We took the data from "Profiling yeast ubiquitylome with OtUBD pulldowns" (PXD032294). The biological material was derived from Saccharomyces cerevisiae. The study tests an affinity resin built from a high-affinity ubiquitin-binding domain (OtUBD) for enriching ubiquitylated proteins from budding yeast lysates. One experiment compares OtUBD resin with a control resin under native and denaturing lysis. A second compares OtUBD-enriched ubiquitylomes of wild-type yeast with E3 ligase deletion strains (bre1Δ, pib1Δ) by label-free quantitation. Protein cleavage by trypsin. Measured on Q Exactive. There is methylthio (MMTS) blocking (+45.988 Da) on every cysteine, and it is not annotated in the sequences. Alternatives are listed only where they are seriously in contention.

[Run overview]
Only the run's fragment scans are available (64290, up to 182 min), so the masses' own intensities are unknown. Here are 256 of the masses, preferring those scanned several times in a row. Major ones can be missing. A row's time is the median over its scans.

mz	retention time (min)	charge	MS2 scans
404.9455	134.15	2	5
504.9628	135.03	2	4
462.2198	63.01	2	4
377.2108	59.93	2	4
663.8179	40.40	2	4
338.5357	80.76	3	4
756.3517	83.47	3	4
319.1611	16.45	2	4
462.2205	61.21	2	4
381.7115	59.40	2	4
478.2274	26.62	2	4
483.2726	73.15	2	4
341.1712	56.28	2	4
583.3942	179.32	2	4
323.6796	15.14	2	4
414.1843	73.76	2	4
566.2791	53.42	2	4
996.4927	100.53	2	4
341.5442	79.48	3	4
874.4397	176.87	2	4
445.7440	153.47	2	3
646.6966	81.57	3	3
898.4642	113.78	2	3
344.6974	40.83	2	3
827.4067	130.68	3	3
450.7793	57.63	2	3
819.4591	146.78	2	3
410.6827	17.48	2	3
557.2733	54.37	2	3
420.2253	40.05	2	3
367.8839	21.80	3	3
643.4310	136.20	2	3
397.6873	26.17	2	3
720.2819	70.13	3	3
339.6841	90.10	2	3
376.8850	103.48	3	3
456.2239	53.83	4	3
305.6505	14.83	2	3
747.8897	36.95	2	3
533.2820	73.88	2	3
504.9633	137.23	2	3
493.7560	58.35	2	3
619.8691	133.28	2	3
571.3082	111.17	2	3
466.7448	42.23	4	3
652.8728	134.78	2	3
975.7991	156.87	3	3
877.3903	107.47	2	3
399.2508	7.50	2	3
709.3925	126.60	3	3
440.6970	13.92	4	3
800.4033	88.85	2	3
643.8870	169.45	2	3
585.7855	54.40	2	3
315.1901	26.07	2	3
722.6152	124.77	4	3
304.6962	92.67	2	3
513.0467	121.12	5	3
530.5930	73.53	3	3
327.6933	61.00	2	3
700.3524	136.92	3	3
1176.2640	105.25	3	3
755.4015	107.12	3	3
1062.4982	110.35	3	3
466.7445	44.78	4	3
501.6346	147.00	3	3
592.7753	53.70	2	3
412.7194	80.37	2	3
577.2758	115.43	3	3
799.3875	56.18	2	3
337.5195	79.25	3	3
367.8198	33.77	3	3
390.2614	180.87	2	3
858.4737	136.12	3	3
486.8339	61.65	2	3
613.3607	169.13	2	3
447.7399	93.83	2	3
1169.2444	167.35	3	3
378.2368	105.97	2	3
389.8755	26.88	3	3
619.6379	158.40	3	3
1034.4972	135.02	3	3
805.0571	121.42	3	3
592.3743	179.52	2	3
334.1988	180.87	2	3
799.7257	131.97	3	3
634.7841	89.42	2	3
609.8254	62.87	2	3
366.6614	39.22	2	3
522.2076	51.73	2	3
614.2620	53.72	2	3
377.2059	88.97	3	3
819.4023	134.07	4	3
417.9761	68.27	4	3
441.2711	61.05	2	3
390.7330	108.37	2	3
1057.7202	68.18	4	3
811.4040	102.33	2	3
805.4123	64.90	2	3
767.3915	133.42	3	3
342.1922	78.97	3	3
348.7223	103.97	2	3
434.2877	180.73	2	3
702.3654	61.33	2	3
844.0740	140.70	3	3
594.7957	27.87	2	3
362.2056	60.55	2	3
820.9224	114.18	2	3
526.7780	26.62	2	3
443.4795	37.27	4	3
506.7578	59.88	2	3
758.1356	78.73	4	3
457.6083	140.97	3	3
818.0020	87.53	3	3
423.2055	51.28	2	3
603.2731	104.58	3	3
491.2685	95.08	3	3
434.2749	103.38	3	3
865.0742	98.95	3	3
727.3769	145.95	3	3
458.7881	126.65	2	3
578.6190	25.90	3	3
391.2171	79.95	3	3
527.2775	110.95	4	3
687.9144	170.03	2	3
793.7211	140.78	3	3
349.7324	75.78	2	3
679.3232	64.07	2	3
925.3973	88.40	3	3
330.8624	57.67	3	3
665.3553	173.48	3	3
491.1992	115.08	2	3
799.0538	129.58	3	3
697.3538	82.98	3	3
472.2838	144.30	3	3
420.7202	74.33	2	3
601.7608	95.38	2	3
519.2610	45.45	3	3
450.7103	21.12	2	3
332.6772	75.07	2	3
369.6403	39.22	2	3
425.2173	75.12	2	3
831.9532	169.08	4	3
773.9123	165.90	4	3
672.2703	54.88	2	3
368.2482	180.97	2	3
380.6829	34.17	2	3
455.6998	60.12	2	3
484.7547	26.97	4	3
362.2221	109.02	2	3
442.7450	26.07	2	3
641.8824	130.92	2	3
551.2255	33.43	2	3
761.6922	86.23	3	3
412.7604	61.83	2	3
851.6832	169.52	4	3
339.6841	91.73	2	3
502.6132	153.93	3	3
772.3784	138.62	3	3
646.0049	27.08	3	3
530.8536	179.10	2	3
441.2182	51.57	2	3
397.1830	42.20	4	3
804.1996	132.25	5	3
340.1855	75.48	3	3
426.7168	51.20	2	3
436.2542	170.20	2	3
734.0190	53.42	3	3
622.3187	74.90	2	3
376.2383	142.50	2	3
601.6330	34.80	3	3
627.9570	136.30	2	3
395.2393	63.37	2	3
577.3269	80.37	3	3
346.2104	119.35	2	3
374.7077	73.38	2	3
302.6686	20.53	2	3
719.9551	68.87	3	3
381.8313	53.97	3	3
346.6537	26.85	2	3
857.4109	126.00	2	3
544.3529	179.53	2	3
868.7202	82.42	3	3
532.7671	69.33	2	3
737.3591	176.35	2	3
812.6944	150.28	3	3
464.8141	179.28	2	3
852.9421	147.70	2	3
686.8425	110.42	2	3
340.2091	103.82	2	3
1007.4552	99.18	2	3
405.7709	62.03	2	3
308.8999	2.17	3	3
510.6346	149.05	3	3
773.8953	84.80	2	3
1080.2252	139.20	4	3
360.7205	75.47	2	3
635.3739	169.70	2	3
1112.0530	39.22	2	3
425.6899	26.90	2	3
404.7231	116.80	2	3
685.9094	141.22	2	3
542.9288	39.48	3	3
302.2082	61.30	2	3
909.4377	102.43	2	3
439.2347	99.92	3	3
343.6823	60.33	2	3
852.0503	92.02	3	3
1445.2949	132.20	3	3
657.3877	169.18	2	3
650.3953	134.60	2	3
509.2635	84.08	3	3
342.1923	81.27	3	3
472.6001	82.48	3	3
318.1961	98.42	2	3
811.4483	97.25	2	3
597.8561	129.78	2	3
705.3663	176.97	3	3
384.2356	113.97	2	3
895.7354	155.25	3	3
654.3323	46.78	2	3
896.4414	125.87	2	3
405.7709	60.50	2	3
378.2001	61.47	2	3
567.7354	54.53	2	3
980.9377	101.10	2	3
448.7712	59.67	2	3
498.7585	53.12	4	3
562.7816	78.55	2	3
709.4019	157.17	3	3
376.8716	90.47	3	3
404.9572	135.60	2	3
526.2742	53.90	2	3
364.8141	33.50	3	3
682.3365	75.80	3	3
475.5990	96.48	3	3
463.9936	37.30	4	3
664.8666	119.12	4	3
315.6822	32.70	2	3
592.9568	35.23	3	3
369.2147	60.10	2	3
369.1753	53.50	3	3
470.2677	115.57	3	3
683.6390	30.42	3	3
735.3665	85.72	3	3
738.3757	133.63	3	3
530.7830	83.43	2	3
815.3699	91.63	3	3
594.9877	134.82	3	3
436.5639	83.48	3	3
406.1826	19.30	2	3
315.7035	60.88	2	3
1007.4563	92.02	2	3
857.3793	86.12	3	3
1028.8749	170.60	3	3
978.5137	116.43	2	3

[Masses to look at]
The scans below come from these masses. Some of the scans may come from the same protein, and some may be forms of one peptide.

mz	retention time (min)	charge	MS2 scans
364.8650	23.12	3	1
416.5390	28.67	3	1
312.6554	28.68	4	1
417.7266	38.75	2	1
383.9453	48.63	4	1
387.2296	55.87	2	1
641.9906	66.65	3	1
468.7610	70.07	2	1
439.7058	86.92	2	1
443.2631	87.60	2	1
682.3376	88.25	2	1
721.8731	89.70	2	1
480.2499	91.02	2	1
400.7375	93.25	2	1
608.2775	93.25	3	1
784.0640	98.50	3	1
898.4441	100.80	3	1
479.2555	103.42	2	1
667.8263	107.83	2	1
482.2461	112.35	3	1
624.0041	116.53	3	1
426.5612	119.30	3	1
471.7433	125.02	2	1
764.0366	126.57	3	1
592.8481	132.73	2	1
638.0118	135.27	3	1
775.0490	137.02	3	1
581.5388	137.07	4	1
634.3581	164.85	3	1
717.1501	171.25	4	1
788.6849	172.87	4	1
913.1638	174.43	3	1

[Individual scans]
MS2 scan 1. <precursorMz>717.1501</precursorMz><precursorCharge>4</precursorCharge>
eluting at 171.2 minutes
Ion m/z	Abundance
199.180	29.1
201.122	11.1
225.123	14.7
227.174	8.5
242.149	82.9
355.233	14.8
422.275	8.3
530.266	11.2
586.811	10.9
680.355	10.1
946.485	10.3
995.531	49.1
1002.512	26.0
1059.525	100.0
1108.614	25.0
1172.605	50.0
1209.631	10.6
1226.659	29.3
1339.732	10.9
Possible peptides:
* IQLIDNLLDKVDSIIIGGGM(ox)AFTFKK - low, 60%
Source protein: Phosphoglycerate kinase (PGK1, P00560), if the peptide is right
Assignments:
422.275  y3
1002.512  y9
1059.525  y10
530.266  y10^2
1172.605  y11
586.811  y11^2
242.149  b2
355.233  b3
995.531  y10-CH4SO
1108.614  y11-CH4SO
225.123  b2-NH3
680.355  b6-NH3
199.180  internal LI-CO
201.122  internal SI
227.174  internal LI

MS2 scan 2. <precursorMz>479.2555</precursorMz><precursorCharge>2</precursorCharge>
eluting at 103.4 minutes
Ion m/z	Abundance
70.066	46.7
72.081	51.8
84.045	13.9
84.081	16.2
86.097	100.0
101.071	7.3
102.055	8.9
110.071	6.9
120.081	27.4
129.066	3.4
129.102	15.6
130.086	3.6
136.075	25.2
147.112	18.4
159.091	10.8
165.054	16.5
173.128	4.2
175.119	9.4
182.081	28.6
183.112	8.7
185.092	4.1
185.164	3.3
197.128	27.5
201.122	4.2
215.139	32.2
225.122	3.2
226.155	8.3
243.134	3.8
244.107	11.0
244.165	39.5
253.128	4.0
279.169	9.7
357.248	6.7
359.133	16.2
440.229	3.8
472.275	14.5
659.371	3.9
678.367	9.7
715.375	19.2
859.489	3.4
Possible peptides:
* EIGWDLPK - very high, 99%
Source protein: YAP1-binding protein 1 (YBP1, P38315) (or a close relative)
Assignments:
147.112  y1
244.165  y2
357.248  y3
472.275  y4
715.375  y6
243.134  b2
129.102  y1-H2O
130.086  y1-NH3
226.155  y2-H2O
225.122  b2-H2O
102.055  a1
215.139  a2
244.107  internal GW
359.133  internal GWD
70.066  imm P
84.045  imm E-H2O
84.081  imm K-NH3
86.097  imm L/I
159.091  imm W

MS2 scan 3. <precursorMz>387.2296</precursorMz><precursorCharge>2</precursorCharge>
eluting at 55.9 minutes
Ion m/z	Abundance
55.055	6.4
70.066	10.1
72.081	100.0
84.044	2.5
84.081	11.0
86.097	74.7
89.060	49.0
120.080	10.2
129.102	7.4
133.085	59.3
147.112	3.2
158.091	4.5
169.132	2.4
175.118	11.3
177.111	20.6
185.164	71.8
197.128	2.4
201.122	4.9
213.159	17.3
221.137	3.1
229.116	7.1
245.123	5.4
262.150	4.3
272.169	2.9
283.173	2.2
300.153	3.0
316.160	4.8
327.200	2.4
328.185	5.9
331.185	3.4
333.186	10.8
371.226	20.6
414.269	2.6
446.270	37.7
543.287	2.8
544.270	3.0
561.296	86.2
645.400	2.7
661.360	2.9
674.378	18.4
Possible peptides:
* VLDLASR - very high, 99%
Source protein: ATP-dependent RNA helicase DHH1 (DHH1, P39517)
Assignments:
175.118  y1
262.150  y2
333.186  y3
446.270  y4
561.296  y5
674.378  y6
213.159  b2
328.185  b3
158.091  y1-NH3
245.123  y2-NH3
316.160  y3-NH3
543.287  y5-H2O
544.270  y5-NH3
185.164  a2
201.122  internal LD-CO
229.116  internal LD
300.153  internal DLA
72.081  imm V
86.097  imm L/I

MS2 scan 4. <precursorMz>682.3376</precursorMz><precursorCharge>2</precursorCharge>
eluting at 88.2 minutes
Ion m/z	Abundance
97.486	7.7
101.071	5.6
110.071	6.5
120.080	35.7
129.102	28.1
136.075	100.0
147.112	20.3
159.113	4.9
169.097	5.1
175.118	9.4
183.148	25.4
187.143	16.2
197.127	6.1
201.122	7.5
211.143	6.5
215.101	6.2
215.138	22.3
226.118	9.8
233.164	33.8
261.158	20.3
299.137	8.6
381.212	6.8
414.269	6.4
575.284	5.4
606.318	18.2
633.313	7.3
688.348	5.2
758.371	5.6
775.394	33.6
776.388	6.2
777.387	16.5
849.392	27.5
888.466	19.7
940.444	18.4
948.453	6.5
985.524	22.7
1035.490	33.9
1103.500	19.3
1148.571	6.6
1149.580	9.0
Possible peptides:
* LFYYGNPQYAK - very high, 99%
Source protein: Amino-acid acetyltransferase, mitochondrial (ARG2, P40360)
Assignments:
147.112  y1
381.212  y3
606.318  y5
777.387  y7
940.444  y8
1103.500  y9
261.158  b2
129.102  y1-H2O
201.122  y2-NH3
233.164  a2
226.118  internal PQ
101.071  imm Q
120.080  imm F
136.075  imm Y

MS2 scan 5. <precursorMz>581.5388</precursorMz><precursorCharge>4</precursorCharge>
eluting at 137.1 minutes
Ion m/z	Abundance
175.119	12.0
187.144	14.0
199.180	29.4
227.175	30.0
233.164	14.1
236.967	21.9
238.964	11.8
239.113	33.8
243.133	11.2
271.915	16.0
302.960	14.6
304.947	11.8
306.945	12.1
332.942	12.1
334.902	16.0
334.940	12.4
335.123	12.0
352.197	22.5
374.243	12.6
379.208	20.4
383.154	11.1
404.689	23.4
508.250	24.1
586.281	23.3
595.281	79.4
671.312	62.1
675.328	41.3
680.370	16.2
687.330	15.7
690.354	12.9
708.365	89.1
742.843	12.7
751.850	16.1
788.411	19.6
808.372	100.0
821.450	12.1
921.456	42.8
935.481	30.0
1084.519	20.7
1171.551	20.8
Possible peptides:
* THLQDLIETTSYIHYEGFR - very high, 99%
Source protein: Cell division control protein 10 (CDC10, P25342)
Assignments:
175.119  y1
379.208  y3
508.250  y4
671.312  y5
808.372  y6
404.689  y6^2
921.456  y7
1084.519  y8
1171.551  y9
586.281  y9^2
687.330  y11^2
751.850  y12^2
239.113  b2
352.197  b3
595.281  b5
708.365  b6
821.450  b7
742.843  y12-H2O^2
690.354  b6-H2O
680.370  a6
199.180  internal LI-CO
227.175  internal LI
243.133  internal IE

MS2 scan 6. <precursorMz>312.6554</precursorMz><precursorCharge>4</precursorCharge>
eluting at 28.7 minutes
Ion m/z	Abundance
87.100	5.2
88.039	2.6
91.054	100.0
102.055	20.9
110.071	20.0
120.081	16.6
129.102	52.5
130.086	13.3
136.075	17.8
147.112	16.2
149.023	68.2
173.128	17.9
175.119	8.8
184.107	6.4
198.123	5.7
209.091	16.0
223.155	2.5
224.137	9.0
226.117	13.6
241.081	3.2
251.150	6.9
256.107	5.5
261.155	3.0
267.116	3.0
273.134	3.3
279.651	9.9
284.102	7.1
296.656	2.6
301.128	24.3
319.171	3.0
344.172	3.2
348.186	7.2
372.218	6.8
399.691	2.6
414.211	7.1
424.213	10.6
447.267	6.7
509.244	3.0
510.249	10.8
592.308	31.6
Possible peptides:
* YHIEEEGSRK - high, 90%
Source protein: Phosphoglycerate kinase (PGK1, P00560)
Assignments:
147.112  y1
447.267  y4
224.137  y4^2
301.128  b2
414.211  b3
129.102  y1-H2O
130.086  y1-NH3
279.651  y5-H2O^2
344.172  y6-H2O^2
273.134  a2
102.055  imm E
110.071  imm H
136.075  imm Y

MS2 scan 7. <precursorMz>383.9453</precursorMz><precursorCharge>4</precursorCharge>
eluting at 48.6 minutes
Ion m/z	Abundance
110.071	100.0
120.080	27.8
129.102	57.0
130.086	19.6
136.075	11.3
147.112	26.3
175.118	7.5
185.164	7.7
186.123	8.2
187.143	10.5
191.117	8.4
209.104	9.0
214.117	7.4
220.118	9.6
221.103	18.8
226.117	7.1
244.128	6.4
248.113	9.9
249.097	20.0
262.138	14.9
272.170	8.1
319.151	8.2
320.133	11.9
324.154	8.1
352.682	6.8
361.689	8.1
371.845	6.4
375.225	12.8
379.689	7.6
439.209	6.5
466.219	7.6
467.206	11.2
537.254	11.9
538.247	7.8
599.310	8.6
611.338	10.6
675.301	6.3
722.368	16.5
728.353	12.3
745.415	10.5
Possible peptides:
* QHAFAHIESHLDK - high, 90%
Source protein: Elongation factor 3A (YEF3, P16521) (or a close relative)
Assignments:
147.112  y1
262.138  y2
375.225  y3
599.310  y5
728.353  y6
129.102  y1-H2O
130.086  y1-NH3
244.128  y2-H2O
248.113  b2-H2O
249.097  b2-NH3
319.151  b3-H2O
320.133  b3-NH3
466.219  b4-H2O
467.206  b4-NH3
537.254  b5-H2O
675.301  b6-NH3
379.689  p-NH3^4
209.104  internal HA
110.071  imm H
120.080  imm F

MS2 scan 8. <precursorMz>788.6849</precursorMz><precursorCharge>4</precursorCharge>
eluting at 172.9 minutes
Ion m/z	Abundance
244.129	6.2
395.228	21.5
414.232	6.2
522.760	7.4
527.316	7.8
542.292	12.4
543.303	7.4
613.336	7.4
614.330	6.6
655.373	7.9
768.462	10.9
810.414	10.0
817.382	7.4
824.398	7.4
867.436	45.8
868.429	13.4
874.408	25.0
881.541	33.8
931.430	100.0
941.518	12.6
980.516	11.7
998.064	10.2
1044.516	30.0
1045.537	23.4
Possible peptides:
* VADKIQLIDNLLDKVDSIIIGGGM(ox)AFTFK isolated at M+1 - high, 85%
Source protein: Phosphoglycerate kinase (PGK1, P00560)
Assignments:
395.228  y3
542.292  y4
613.336  y5
817.382  y7
874.408  y8
931.430  y9
1044.516  y10
522.760  y10^2
414.232  b4
527.316  b5
655.373  b6
768.462  b7
881.541  b8
810.414  y8-CH4SO
867.436  y9-CH4SO
980.516  y10-CH4SO
244.129  internal DK

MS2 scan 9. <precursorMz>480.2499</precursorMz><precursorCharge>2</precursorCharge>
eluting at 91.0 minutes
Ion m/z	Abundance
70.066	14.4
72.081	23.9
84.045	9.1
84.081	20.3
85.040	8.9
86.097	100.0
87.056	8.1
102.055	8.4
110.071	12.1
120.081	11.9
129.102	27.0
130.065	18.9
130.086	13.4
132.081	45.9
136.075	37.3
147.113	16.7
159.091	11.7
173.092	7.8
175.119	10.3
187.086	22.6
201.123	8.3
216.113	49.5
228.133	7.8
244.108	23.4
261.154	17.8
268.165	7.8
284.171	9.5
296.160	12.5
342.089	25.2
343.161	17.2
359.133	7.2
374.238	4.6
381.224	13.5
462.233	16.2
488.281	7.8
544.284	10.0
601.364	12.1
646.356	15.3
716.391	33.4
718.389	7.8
Possible peptides:
* GWDLNINK - very high, 99%
Source protein: Casein kinase I homolog 1 (YCK1, P23291)
Assignments:
147.113  y1
261.154  y2
374.238  y3
488.281  y4
601.364  y5
716.391  y6
244.108  b2
359.133  b3
129.102  y1-H2O
130.086  y1-NH3
216.113  a2
228.133  internal LN
343.161  internal DLN
84.081  imm K-NH3
86.097  imm L/I
87.056  imm N
159.091  imm W

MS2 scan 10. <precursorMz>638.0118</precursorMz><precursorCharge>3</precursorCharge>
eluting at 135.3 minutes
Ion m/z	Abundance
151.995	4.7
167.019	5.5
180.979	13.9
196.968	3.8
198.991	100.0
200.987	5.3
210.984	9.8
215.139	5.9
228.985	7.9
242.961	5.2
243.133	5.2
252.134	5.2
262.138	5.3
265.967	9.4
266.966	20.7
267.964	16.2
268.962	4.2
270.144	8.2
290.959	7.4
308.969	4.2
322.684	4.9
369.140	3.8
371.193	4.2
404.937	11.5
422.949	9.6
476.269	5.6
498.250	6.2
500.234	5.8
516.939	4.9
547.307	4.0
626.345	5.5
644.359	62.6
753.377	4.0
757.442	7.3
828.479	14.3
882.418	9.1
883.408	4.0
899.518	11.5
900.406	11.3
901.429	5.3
Possible peptides:
* IEQELGTEIAAIPATIDK - very high, 99%
Source protein: ATP-dependent RNA helicase DHH1 (DHH1, P39517)
Assignments:
262.138  y2
476.269  y4
547.307  y5
644.359  y6
322.684  y6^2
757.442  y7
828.479  y8
899.518  y9
243.133  b2
371.193  b3
500.234  b4
626.345  y6-H2O
753.377  b7-H2O
882.418  b8-H2O
883.408  b8-NH3
215.139  a2
252.134  internal PAT-H2O
270.144  internal PAT

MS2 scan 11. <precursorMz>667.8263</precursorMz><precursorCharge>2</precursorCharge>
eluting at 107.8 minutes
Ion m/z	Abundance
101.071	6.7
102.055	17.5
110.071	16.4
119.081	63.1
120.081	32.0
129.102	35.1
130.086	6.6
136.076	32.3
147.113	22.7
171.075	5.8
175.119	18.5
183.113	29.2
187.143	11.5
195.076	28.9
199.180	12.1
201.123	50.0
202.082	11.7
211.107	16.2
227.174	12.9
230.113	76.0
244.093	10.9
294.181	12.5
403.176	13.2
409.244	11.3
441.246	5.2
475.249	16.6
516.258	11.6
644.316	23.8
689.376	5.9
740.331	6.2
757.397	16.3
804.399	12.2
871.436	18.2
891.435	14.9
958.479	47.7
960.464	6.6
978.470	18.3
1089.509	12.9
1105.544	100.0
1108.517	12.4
Possible peptides: no peptide assigned

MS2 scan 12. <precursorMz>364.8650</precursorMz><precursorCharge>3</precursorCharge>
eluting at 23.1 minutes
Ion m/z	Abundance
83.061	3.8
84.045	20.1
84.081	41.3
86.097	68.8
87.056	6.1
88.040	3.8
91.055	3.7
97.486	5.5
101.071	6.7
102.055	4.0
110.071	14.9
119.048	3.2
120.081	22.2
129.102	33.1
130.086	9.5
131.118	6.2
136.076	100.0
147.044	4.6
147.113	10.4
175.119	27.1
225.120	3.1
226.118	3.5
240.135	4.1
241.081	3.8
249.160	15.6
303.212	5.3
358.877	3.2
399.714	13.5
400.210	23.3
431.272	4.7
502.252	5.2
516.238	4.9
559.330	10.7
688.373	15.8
Possible peptides:
* YLQEQQKR - very high, 99%
Source protein: Casein kinase I homolog 1 (YCK1, P23291)
Assignments:
175.119  y1
303.212  y2
431.272  y3
559.330  y4
688.373  y5
399.714  y6-H2O^2
400.210  y6-NH3^2
249.160  a2
84.045  imm E-H2O
84.081  imm K-NH3
86.097  imm L/I
101.071  imm Q
102.055  imm E
136.076  imm Y

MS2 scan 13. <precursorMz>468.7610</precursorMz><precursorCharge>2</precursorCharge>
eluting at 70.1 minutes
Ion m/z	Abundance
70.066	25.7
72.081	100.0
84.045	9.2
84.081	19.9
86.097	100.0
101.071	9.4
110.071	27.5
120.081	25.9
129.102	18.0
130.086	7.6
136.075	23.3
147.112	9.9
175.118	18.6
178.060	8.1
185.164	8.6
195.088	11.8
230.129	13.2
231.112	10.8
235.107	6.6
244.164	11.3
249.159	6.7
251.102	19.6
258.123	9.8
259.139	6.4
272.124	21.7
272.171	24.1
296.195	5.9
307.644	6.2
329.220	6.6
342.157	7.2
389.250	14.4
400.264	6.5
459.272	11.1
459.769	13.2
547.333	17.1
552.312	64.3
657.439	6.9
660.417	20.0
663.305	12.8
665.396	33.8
Possible peptides:
* GDVIYITR - very high, 99%
Source protein: Myosin-5 (MYO5, Q04439)
Assignments:
175.118  y1
389.250  y3
552.312  y4
665.396  y5
272.124  b3
259.139  y2-NH3
72.081  imm V
86.097  imm L/I
136.075  imm Y

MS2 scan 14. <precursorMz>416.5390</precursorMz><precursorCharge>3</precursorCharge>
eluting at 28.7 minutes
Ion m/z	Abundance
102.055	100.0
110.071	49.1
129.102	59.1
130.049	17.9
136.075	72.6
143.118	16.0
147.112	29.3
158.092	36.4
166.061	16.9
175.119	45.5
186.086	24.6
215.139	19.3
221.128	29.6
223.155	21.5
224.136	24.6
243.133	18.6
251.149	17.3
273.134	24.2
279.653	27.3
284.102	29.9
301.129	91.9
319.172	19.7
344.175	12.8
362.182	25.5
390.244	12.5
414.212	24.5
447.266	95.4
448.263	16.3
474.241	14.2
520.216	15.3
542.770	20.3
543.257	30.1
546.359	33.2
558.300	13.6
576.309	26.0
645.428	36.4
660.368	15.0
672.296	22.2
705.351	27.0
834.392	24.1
Same neutral mass as scan 6, in a different charge state and at about the same time. Shared peaks include that scan's b2, b3, y1, y4 and y4^2.
Possible peptides:
* YHIEEEGSRK - very high, 99%
Source protein: Phosphoglycerate kinase (PGK1, P00560)
Assignments:
147.112  y1
390.244  y3
447.266  y4
224.136  y4^2
576.309  y5
705.351  y6
834.392  y7
474.241  y8^2
542.770  y9^2
362.182  y9^3
301.129  b2
414.212  b3
543.257  b4
672.296  b5
129.102  y1-H2O
558.300  y5-H2O
279.653  y5-H2O^2
344.175  y6-H2O^2
273.134  a2
215.139  internal IE-CO
223.155  internal HI-CO
243.133  internal IE
251.149  internal HI
102.055  imm E
110.071  imm H
136.075  imm Y

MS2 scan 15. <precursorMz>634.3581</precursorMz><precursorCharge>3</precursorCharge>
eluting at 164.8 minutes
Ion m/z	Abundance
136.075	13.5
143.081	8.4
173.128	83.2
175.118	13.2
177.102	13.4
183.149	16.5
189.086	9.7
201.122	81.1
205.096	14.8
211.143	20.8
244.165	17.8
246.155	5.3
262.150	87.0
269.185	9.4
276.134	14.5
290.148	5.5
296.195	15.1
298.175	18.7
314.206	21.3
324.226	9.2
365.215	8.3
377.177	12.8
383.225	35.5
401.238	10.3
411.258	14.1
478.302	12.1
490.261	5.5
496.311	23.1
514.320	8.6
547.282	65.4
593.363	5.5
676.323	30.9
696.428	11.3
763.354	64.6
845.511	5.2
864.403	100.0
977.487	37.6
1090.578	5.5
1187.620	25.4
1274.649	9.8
Possible peptides:
* SLISILSPLITSEGLDSR - very high, 99%
Source protein: Membrane-bound O-acyltransferase GUP1 (GUP1, P53154)
Assignments:
175.118  y1
262.150  y2
377.177  y3
490.261  y4
547.282  y5
676.323  y6
763.354  y7
864.403  y8
977.487  y9
1090.578  y10
1187.620  y11
1274.649  y12
201.122  b2
314.206  b3
401.238  b4
514.320  b5
296.195  b3-H2O
383.225  b4-H2O
496.311  b5-H2O
696.428  b7-H2O
173.128  a2
183.149  internal PL-CO
189.086  internal TS
211.143  internal PL
298.175  internal LSP
324.226  internal PLI
411.258  internal ILSP

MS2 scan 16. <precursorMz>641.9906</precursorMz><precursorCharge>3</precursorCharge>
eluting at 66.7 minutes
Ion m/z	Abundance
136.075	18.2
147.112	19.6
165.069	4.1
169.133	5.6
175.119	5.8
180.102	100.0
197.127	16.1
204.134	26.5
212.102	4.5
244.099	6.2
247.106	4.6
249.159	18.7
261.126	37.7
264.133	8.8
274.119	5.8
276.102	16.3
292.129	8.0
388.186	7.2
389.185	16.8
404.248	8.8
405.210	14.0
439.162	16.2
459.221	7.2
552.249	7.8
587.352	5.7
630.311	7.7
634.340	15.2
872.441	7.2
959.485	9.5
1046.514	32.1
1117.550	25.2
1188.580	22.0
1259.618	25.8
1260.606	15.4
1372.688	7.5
Possible peptides:
* IM(ox)QYIAAASSTHTESIGK - very high, 99%
Source protein: Myosin-5 (MYO5, Q04439)
Assignments:
147.112  y1
204.134  y2
404.248  y4
634.340  y6
872.441  y8
959.485  y9
1046.514  y10
1117.550  y11
1188.580  y12
1259.618  y13
630.311  y13^2
1372.688  y14
261.126  b2
389.185  b3
552.249  b4
197.127  b2-CH4SO
264.133  internal QY-CO
276.102  internal M(ox)Q
292.129  internal QY
405.210  internal QYI
439.162  internal M(ox)QY
136.075  imm Y

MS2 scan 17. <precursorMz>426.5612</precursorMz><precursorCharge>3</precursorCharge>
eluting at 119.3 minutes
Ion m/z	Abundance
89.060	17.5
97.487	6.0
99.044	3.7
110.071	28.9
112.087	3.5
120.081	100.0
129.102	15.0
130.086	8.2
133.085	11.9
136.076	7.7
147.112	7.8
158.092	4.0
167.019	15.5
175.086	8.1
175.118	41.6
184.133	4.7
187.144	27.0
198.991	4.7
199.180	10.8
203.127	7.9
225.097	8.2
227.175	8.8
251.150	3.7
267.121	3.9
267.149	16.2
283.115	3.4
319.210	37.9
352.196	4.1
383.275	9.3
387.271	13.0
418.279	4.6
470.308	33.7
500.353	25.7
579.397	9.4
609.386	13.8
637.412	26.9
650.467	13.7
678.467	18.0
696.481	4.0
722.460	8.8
Possible peptides: no reliable match

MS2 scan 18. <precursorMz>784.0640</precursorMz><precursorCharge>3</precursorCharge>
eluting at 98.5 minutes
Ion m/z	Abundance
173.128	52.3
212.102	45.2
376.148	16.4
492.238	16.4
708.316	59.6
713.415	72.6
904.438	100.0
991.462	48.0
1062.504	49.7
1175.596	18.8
Possible peptides:
* KSVVAEVPYDSLASPVSENSGSK - high, 90%
Source protein: Transcription factor tau 91 kDa subunit (TFC6, Q06339)
Assignments:
492.238  y5
708.316  y7
904.438  y9
991.462  y10
1062.504  y11
713.415  b7
1175.596  b11
376.148  internal PYD

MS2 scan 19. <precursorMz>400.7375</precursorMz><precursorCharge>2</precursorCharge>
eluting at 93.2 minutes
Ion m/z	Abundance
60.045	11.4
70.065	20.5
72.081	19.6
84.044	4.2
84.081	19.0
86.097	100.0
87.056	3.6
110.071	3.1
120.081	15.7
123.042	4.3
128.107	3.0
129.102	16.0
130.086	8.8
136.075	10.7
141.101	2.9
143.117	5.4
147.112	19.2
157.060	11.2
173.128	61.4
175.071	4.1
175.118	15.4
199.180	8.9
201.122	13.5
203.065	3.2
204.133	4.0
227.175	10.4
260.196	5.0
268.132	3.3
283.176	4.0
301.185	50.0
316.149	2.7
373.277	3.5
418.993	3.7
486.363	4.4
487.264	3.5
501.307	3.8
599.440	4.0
Possible peptides:
* SILWPGK - very high, 99%
Source protein: Membrane protein TMS1 (TMS1, Q12116)
Assignments:
147.112  y1
204.133  y2
301.185  y3
487.264  y4
201.122  b2
129.102  y1-H2O
130.086  y1-NH3
283.176  y3-H2O
60.045  a1
173.128  a2
199.180  internal IL-CO
227.175  internal IL
70.065  imm P
84.081  imm K-NH3
86.097  imm L/I

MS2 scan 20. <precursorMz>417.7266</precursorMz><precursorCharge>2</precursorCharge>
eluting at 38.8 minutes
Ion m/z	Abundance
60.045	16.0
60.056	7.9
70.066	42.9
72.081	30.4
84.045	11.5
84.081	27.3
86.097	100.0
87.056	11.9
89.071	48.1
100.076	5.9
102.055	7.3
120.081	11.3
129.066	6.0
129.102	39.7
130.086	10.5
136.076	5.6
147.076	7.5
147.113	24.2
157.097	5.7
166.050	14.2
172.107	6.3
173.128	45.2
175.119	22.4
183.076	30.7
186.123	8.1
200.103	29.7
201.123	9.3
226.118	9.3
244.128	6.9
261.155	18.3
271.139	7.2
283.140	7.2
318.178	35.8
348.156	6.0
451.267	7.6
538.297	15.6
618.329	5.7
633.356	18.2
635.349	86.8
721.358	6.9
Possible peptides:
* AQPSYIR - high, 95%
Source protein: Myosin-5 (MYO5, Q04439)
Assignments:
175.119  y1
451.267  y3
538.297  y4
635.349  y5
318.178  y5^2
200.103  b2
618.329  y5-NH3
183.076  b2-NH3
172.107  a2
226.118  internal QP
348.156  internal PSY
60.045  imm S
70.066  imm P
84.045  imm Q-NH3
86.097  imm L/I
136.076  imm Y

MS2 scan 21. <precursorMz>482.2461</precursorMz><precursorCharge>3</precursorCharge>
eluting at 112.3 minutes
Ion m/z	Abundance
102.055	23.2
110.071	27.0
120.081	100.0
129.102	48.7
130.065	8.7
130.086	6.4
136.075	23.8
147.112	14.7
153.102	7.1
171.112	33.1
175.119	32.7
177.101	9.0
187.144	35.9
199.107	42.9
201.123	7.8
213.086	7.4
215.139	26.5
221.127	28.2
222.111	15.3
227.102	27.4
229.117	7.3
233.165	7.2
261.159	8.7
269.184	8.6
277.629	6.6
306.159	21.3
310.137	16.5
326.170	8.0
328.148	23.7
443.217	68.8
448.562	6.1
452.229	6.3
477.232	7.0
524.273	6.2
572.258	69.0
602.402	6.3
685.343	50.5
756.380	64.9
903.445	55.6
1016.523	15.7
Possible peptides:
* TPETLFALEHMR - very high, 99%
Source protein: Myosin-5 (MYO5, Q04439)
Assignments:
175.119  y1
306.159  y2
443.217  y3
222.111  y3^2
572.258  y4
685.343  y5
756.380  y6
903.445  y7
452.229  y7^2
1016.523  y8
448.562  y11^3
199.107  b2
328.148  b3
277.629  y4-H2O^2
310.137  b3-H2O
524.273  b5-H2O
171.112  a2
187.144  internal TL-CO
215.139  internal TL
227.102  internal PE
233.165  internal LF-CO
261.159  internal LF
102.055  imm E
110.071  imm H
120.081  imm F

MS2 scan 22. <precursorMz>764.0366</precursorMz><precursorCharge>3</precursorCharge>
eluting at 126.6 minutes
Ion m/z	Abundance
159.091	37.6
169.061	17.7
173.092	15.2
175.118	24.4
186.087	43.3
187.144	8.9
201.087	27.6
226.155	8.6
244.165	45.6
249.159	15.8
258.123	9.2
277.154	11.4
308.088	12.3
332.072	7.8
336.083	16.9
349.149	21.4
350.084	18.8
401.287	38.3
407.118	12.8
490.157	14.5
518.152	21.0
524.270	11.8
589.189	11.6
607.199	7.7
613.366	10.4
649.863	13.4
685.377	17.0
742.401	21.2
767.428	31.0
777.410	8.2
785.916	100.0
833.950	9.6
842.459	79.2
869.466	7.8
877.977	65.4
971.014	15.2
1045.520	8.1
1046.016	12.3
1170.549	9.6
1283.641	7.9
Possible peptides:
* EACWAISNASSGGLQRPDIIR - very high, 99%
Source protein: Importin subunit alpha (SRP1, Q02821)
Assignments:
175.118  y1
401.287  y3
613.366  y5
649.863  y12^2
685.377  y13^2
742.401  y14^2
785.916  y15^2
842.459  y16^2
877.977  y17^2
971.014  y18^2
1045.520  y19^2
201.087  b2
350.084  b3
607.199  b5
777.410  y15-NH3^2
833.950  y16-NH3^2
869.466  y17-NH3^2
332.072  b3-H2O
518.152  b4-H2O
589.189  b5-H2O
173.092  a2
186.087  internal NA
258.123  internal WA
308.088  internal CW-CO
336.083  internal CW
407.118  internal ACW
159.091  imm W
1046.016  y19^2 13C

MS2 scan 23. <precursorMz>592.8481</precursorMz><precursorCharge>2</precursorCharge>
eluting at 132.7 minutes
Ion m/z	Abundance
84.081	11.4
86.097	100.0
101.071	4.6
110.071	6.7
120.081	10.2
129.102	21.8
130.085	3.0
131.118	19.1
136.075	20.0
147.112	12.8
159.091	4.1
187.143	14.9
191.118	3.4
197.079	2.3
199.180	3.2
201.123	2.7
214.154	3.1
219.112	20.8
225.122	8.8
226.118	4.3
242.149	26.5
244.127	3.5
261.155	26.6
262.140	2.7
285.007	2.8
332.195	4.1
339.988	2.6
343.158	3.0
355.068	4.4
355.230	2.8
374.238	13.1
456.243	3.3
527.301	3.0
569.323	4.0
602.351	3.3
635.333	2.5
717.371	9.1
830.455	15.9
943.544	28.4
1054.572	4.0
Possible peptides:
* IQLIDNLLDK - very high, 98%
Source protein: Phosphoglycerate kinase (PGK1, P00560)
Assignments:
147.112  y1
262.140  y2
602.351  y5
717.371  y6
830.455  y7
943.544  y8
242.149  b2
355.230  b3
129.102  y1-H2O
130.085  y1-NH3
244.127  y2-H2O
1054.572  y9-NH3
527.301  y9-H2O^2
225.122  b2-NH3
214.154  a2
343.158  internal IDN
456.243  internal LIDN
84.081  imm K-NH3
86.097  imm L/I
101.071  imm Q

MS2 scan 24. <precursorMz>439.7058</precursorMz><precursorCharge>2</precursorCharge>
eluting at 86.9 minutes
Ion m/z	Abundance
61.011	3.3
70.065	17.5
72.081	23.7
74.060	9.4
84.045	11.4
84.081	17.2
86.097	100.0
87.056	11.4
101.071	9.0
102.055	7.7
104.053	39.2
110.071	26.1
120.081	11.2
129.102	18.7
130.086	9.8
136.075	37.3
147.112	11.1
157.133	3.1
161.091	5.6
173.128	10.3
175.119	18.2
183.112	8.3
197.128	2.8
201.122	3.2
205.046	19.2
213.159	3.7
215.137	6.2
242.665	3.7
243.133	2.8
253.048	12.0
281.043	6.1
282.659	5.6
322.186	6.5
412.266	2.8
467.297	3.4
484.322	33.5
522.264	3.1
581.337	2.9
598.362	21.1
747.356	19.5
Possible peptides:
* MCNPLVR - high, 95%
Source protein: Membrane protein TMS1 (TMS1, Q12116)
Assignments:
175.119  y1
484.322  y4
242.665  y4^2
598.362  y5
747.356  y6
281.043  b2
467.297  y4-NH3
581.337  y5-NH3
253.048  a2
213.159  internal LV
70.065  imm P
72.081  imm V
86.097  imm L/I
87.056  imm N
104.053  imm M

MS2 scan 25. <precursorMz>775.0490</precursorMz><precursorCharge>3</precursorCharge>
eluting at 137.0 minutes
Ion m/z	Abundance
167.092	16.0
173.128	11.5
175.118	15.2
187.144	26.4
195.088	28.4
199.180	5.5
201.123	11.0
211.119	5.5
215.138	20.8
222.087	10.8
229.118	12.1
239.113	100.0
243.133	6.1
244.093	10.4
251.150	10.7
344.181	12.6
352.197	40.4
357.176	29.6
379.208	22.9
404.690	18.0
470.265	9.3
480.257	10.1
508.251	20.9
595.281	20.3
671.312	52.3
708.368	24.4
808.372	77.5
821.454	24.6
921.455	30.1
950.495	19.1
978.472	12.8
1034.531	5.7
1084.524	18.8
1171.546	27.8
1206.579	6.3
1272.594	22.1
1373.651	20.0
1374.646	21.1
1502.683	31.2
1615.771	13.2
The same neutral mass as scan 5, at another charge and at about the same time. Recurring here: that scan's y3, y4, y5, y6, y6^2, y7, y8 and y9.
Possible peptides:
* THLQDLIETTSYIHYEGFR - very high, 99%
Source protein: Cell division control protein 10 (CDC10, P25342)
Assignments:
175.118  y1
379.208  y3
508.251  y4
671.312  y5
808.372  y6
404.690  y6^2
921.455  y7
1084.524  y8
1171.546  y9
1272.594  y10
1373.651  y11
1502.683  y12
1615.771  y13
239.113  b2
352.197  b3
480.257  b4
595.281  b5
708.368  b6
821.454  b7
950.495  b8
211.119  a2
201.123  internal DL-CO
215.138  internal IE-CO
229.118  internal DL
243.133  internal IE
244.093  internal QD
251.150  internal HL
344.181  internal IET
357.176  internal LQD
1374.646  y11 13C

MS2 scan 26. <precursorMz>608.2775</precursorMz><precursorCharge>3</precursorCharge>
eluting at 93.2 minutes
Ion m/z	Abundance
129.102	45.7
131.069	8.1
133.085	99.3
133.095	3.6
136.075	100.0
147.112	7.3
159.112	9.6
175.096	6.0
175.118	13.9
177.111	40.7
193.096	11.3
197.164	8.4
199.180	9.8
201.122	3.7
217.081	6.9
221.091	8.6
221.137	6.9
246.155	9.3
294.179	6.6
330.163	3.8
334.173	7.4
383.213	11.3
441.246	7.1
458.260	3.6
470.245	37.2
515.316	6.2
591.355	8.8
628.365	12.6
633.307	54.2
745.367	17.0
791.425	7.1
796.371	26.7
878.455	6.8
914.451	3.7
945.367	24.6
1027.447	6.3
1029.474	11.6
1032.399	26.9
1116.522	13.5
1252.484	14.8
Possible peptides:
* KITDLGYSCYYSHAR - very high, 99%
Source protein: ATP-dependent RNA helicase DHH1 (DHH1, P39517)
Assignments:
175.118  y1
246.155  y2
383.213  y3
470.245  y4
633.307  y5
796.371  y6
945.367  y7
1032.399  y8
1252.484  y10
458.260  b4
628.365  b6
791.425  b7
878.455  b8
1027.447  b9
193.096  internal GY-CO
217.081  internal TD
221.091  internal GY
330.163  internal ITD
334.173  internal LGY
136.075  imm Y

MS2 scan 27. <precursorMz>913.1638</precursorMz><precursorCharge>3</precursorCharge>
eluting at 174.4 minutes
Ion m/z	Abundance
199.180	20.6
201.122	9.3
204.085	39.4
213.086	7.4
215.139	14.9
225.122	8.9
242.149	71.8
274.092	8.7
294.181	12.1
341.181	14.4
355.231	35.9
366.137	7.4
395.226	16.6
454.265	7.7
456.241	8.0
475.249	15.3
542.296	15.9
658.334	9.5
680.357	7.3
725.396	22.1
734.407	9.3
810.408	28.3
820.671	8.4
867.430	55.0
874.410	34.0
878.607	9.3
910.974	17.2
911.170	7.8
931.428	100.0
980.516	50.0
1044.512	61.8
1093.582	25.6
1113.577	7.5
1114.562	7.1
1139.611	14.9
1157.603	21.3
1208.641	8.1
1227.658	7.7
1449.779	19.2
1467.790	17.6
Possible peptides:
* IQLIDNLLDKVDSIIIGGGM(ox)AFTFK - high, 90%
Source protein: Phosphoglycerate kinase (PGK1, P00560)
Assignments:
294.181  y2
395.226  y3
542.296  y4
874.410  y8
931.428  y9
1044.512  y10
1157.603  y11
242.149  b2
355.231  b3
1467.790  b13
734.407  b13^2
810.408  y8-CH4SO
867.430  y9-CH4SO
980.516  y10-CH4SO
225.122  b2-NH3
680.357  b6-NH3
1449.779  b13-H2O
725.396  b13-H2O^2
201.122  internal SI
456.241  internal LIDN

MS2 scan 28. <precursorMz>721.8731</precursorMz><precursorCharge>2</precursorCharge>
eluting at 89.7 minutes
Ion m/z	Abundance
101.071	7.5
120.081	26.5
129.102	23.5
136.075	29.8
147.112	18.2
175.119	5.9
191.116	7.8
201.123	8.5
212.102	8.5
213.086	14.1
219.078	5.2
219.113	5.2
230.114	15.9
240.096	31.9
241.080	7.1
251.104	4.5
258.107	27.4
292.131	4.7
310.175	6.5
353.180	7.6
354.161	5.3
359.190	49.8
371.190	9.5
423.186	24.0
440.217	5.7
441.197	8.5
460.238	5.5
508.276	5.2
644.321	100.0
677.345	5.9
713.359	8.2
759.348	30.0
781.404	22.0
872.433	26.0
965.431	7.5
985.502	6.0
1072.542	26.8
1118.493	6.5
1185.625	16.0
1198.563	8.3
Possible peptides:
* QEISLIDPSTPDK - very high, 99%
Source protein: Translation initiation factor eIF2B subunit delta (GCD2, P12754)
Assignments:
147.112  y1
359.190  y3
460.238  y4
644.321  y6
759.348  y7
872.433  y8
985.502  y9
1072.542  y10
1185.625  y11
258.107  b2
371.190  b3
129.102  y1-H2O
240.096  b2-H2O
241.080  b2-NH3
353.180  b3-H2O
354.161  b3-NH3
440.217  b4-H2O
441.197  b4-NH3
781.404  b7-H2O
101.071  a1
230.114  a2
713.359  p-NH3^2
201.123  internal IS
213.086  internal DP

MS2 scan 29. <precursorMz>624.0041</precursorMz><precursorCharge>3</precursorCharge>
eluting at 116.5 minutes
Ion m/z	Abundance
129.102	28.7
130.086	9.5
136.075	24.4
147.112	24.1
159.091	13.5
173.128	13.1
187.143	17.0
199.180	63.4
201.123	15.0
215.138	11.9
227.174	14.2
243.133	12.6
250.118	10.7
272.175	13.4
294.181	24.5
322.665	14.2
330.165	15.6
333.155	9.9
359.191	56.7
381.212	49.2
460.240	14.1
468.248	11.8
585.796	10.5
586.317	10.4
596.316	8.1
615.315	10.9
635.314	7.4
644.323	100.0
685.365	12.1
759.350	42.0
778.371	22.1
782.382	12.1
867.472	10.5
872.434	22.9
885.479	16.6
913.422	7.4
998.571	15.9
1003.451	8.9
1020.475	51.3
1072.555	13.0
Relative to scan 28, this peptide measures about 427.26 Da heavier. Recurring here: that scan's y1, y3, y4, y6, y7, y8 and y10. Shifted by that mass: scan 28's b2 to 685.365 (b5 here).
Possible peptides:
* WLKQEISLIDPSTPDK - very high, 99%
Source protein: Translation initiation factor eIF2B subunit delta (GCD2, P12754)
Assignments:
147.112  y1
359.191  y3
460.240  y4
644.323  y6
322.665  y6^2
759.350  y7
872.434  y8
1072.555  y10
685.365  b5
885.479  b7
998.571  b8
129.102  y1-H2O
130.086  y1-NH3
867.472  b7-H2O
272.175  a2
173.128  internal IS-CO
199.180  internal LI-CO
201.123  internal IS
215.138  internal EI-CO
227.174  internal LI
243.133  internal EI
330.165  internal EIS
159.091  imm W

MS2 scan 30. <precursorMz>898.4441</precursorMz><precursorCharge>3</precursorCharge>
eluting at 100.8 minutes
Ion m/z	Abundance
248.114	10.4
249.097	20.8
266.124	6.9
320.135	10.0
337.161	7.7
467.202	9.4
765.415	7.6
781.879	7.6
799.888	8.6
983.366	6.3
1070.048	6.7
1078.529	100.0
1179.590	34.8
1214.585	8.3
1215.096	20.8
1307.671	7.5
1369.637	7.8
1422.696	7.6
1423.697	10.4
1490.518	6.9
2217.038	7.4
Possible peptides:
* QHAFAHIESHLDKTPSEYIQWR - high, 90%
Source protein: Elongation factor 3A (YEF3, P16521) (or a close relative)
Assignments:
1078.529  y8
1307.671  y10
1422.696  y11
266.124  b2
337.161  b3
248.114  b2-H2O
249.097  b2-NH3
320.135  b3-NH3
467.202  b4-NH3
799.888  b14-NH3^2
1423.697  y11 13C

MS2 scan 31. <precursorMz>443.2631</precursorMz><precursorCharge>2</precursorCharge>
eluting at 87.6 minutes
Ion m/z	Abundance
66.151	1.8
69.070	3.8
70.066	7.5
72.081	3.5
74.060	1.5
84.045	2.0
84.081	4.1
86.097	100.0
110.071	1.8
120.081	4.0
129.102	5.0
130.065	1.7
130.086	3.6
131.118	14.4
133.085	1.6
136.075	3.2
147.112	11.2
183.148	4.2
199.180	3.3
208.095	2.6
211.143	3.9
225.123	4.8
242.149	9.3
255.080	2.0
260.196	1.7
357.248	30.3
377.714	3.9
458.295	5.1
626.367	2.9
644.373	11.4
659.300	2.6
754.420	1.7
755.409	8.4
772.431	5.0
Possible peptides:
* IQWTPIK - very high, 99%
Source protein: Myosin-5 (MYO5, Q04439)
Assignments:
147.112  y1
260.196  y2
357.248  y3
458.295  y4
644.373  y5
772.431  y6
242.149  b2
129.102  y1-H2O
130.086  y1-NH3
626.367  y5-H2O
754.420  y6-H2O
755.409  y6-NH3
377.714  y6-H2O^2
225.123  b2-NH3
183.148  internal PI-CO
211.143  internal PI
70.066  imm P
74.060  imm T
84.045  imm Q-NH3
84.081  imm K-NH3
86.097  imm L/I

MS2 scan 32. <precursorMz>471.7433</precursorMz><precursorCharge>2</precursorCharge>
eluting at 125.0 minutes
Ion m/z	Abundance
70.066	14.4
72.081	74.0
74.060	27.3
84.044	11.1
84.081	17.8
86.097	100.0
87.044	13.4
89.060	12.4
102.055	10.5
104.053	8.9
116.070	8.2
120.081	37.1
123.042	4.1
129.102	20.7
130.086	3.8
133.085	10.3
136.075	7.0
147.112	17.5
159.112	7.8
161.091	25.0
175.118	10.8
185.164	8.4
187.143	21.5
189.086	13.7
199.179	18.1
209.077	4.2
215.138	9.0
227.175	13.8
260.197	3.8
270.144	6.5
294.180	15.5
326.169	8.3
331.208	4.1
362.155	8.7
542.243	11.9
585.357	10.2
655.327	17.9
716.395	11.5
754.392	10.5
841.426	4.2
Possible peptides:
* TSVLCVFK - very high, 99%
Source protein: YAP1-binding protein 1 (YBP1, P38315)
Assignments:
147.112  y1
294.180  y2
542.243  y4
655.327  y5
754.392  y6
841.426  y7
189.086  b2
129.102  y1-H2O
130.086  y1-NH3
270.144  b3-H2O
74.060  a1
161.091  a2
362.155  internal VLC
72.081  imm V
84.081  imm K-NH3
86.097  imm L/I
120.081  imm F

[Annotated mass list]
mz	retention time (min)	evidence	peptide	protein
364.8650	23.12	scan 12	YLQEQQKR	YCK1
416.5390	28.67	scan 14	YHIEEEGSRK	PGK1
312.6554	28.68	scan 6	YHIEEEGSRK	PGK1
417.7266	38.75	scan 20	AQPSYIR	MYO5
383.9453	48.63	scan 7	QHAFAHIESHLDK	YEF3 (or a close relative)
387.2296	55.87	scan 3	VLDLASR	DHH1
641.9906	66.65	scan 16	IM(ox)QYIAAASSTHTESIGK	MYO5
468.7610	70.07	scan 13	GDVIYITR	MYO5
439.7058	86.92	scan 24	MCNPLVR	TMS1
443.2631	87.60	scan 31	IQWTPIK	MYO5
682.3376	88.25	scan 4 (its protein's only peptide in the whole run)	LFYYGNPQYAK	ARG2 (rests on one peptide)
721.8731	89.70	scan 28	QEISLIDPSTPDK	GCD2
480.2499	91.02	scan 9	GWDLNINK	YCK1
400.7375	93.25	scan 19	SILWPGK	TMS1
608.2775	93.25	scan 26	KITDLGYSCYYSHAR	DHH1
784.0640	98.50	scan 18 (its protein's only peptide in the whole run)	KSVVAEVPYDSLASPVSENSGSK	TFC6 (rests on one peptide)
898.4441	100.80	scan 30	QHAFAHIESHLDKTPSEYIQWR	YEF3 (or a close relative)
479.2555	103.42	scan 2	EIGWDLPK	YBP1 (or a close relative)
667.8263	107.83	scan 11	no label	-
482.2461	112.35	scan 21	TPETLFALEHMR	MYO5
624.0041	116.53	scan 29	WLKQEISLIDPSTPDK	GCD2
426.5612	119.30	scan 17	no label	-
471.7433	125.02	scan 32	TSVLCVFK	YBP1
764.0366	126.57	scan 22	EACWAISNASSGGLQRPDIIR	SRP1
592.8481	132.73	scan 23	IQLIDNLLDK	PGK1
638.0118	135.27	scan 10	IEQELGTEIAAIPATIDK	DHH1
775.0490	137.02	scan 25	THLQDLIETTSYIHYEGFR	CDC10
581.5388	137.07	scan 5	THLQDLIETTSYIHYEGFR	CDC10
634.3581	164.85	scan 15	SLISILSPLITSEGLDSR	GUP1
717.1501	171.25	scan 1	IQLIDNLLDKVDSIIIGGGM(ox)AFTFKK (uncertain)	PGK1, if the peptide is right
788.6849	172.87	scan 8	VADKIQLIDNLLDKVDSIIIGGGM(ox)AFTFK isolated at M+1	PGK1
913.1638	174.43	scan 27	IQLIDNLLDKVDSIIIGGGM(ox)AFTFK	PGK1

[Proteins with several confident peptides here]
- Scans 2 and 32: 2 peptides of YAP1-binding protein 1 (YBP1, P38315). These scans cover residues 65-72 and 531-538 of its 674 residues. 1 of the peptides could also come from a close relative.
- Scans 3, 10 and 26: 3 peptides of ATP-dependent RNA helicase DHH1 (DHH1, P39517). These scans cover residues 175-181, 302-316 and 398-415 of its 506 residues.
- Scans 6, 8, 14, 23 and 27: 4 peptides of Phosphoglycerate kinase (PGK1, P00560). These scans cover residues 123-132 and 215-243 of its 416 residues. Scan 1 may belong here too.
- Scans 7 and 30: 2 peptides of Elongation factor 3A (YEF3, P16521). These scans cover residues 738-759 of its 1044 residues. Each could also come from a close relative.
- Scans 9 and 12: 2 peptides of Casein kinase I homolog 1 (YCK1, P23291). These scans cover residues 360-367 and 444-451 of its 538 residues.
- Scans 13, 16, 20, 21 and 31: 5 peptides of Myosin-5 (MYO5, Q04439). These scans cover residues 142-159, 454-460, 598-604, 703-714 and 1110-1117 of its 1219 residues.
- Scans 19 and 24: 2 peptides of Membrane protein TMS1 (TMS1, Q12116). These scans cover residues 66-72 and 283-289 of its 473 residues.
- Scans 28 and 29: 2 peptides of Translation initiation factor eIF2B subunit delta (GCD2, P12754). These scans cover residues 346-361 of its 651 residues.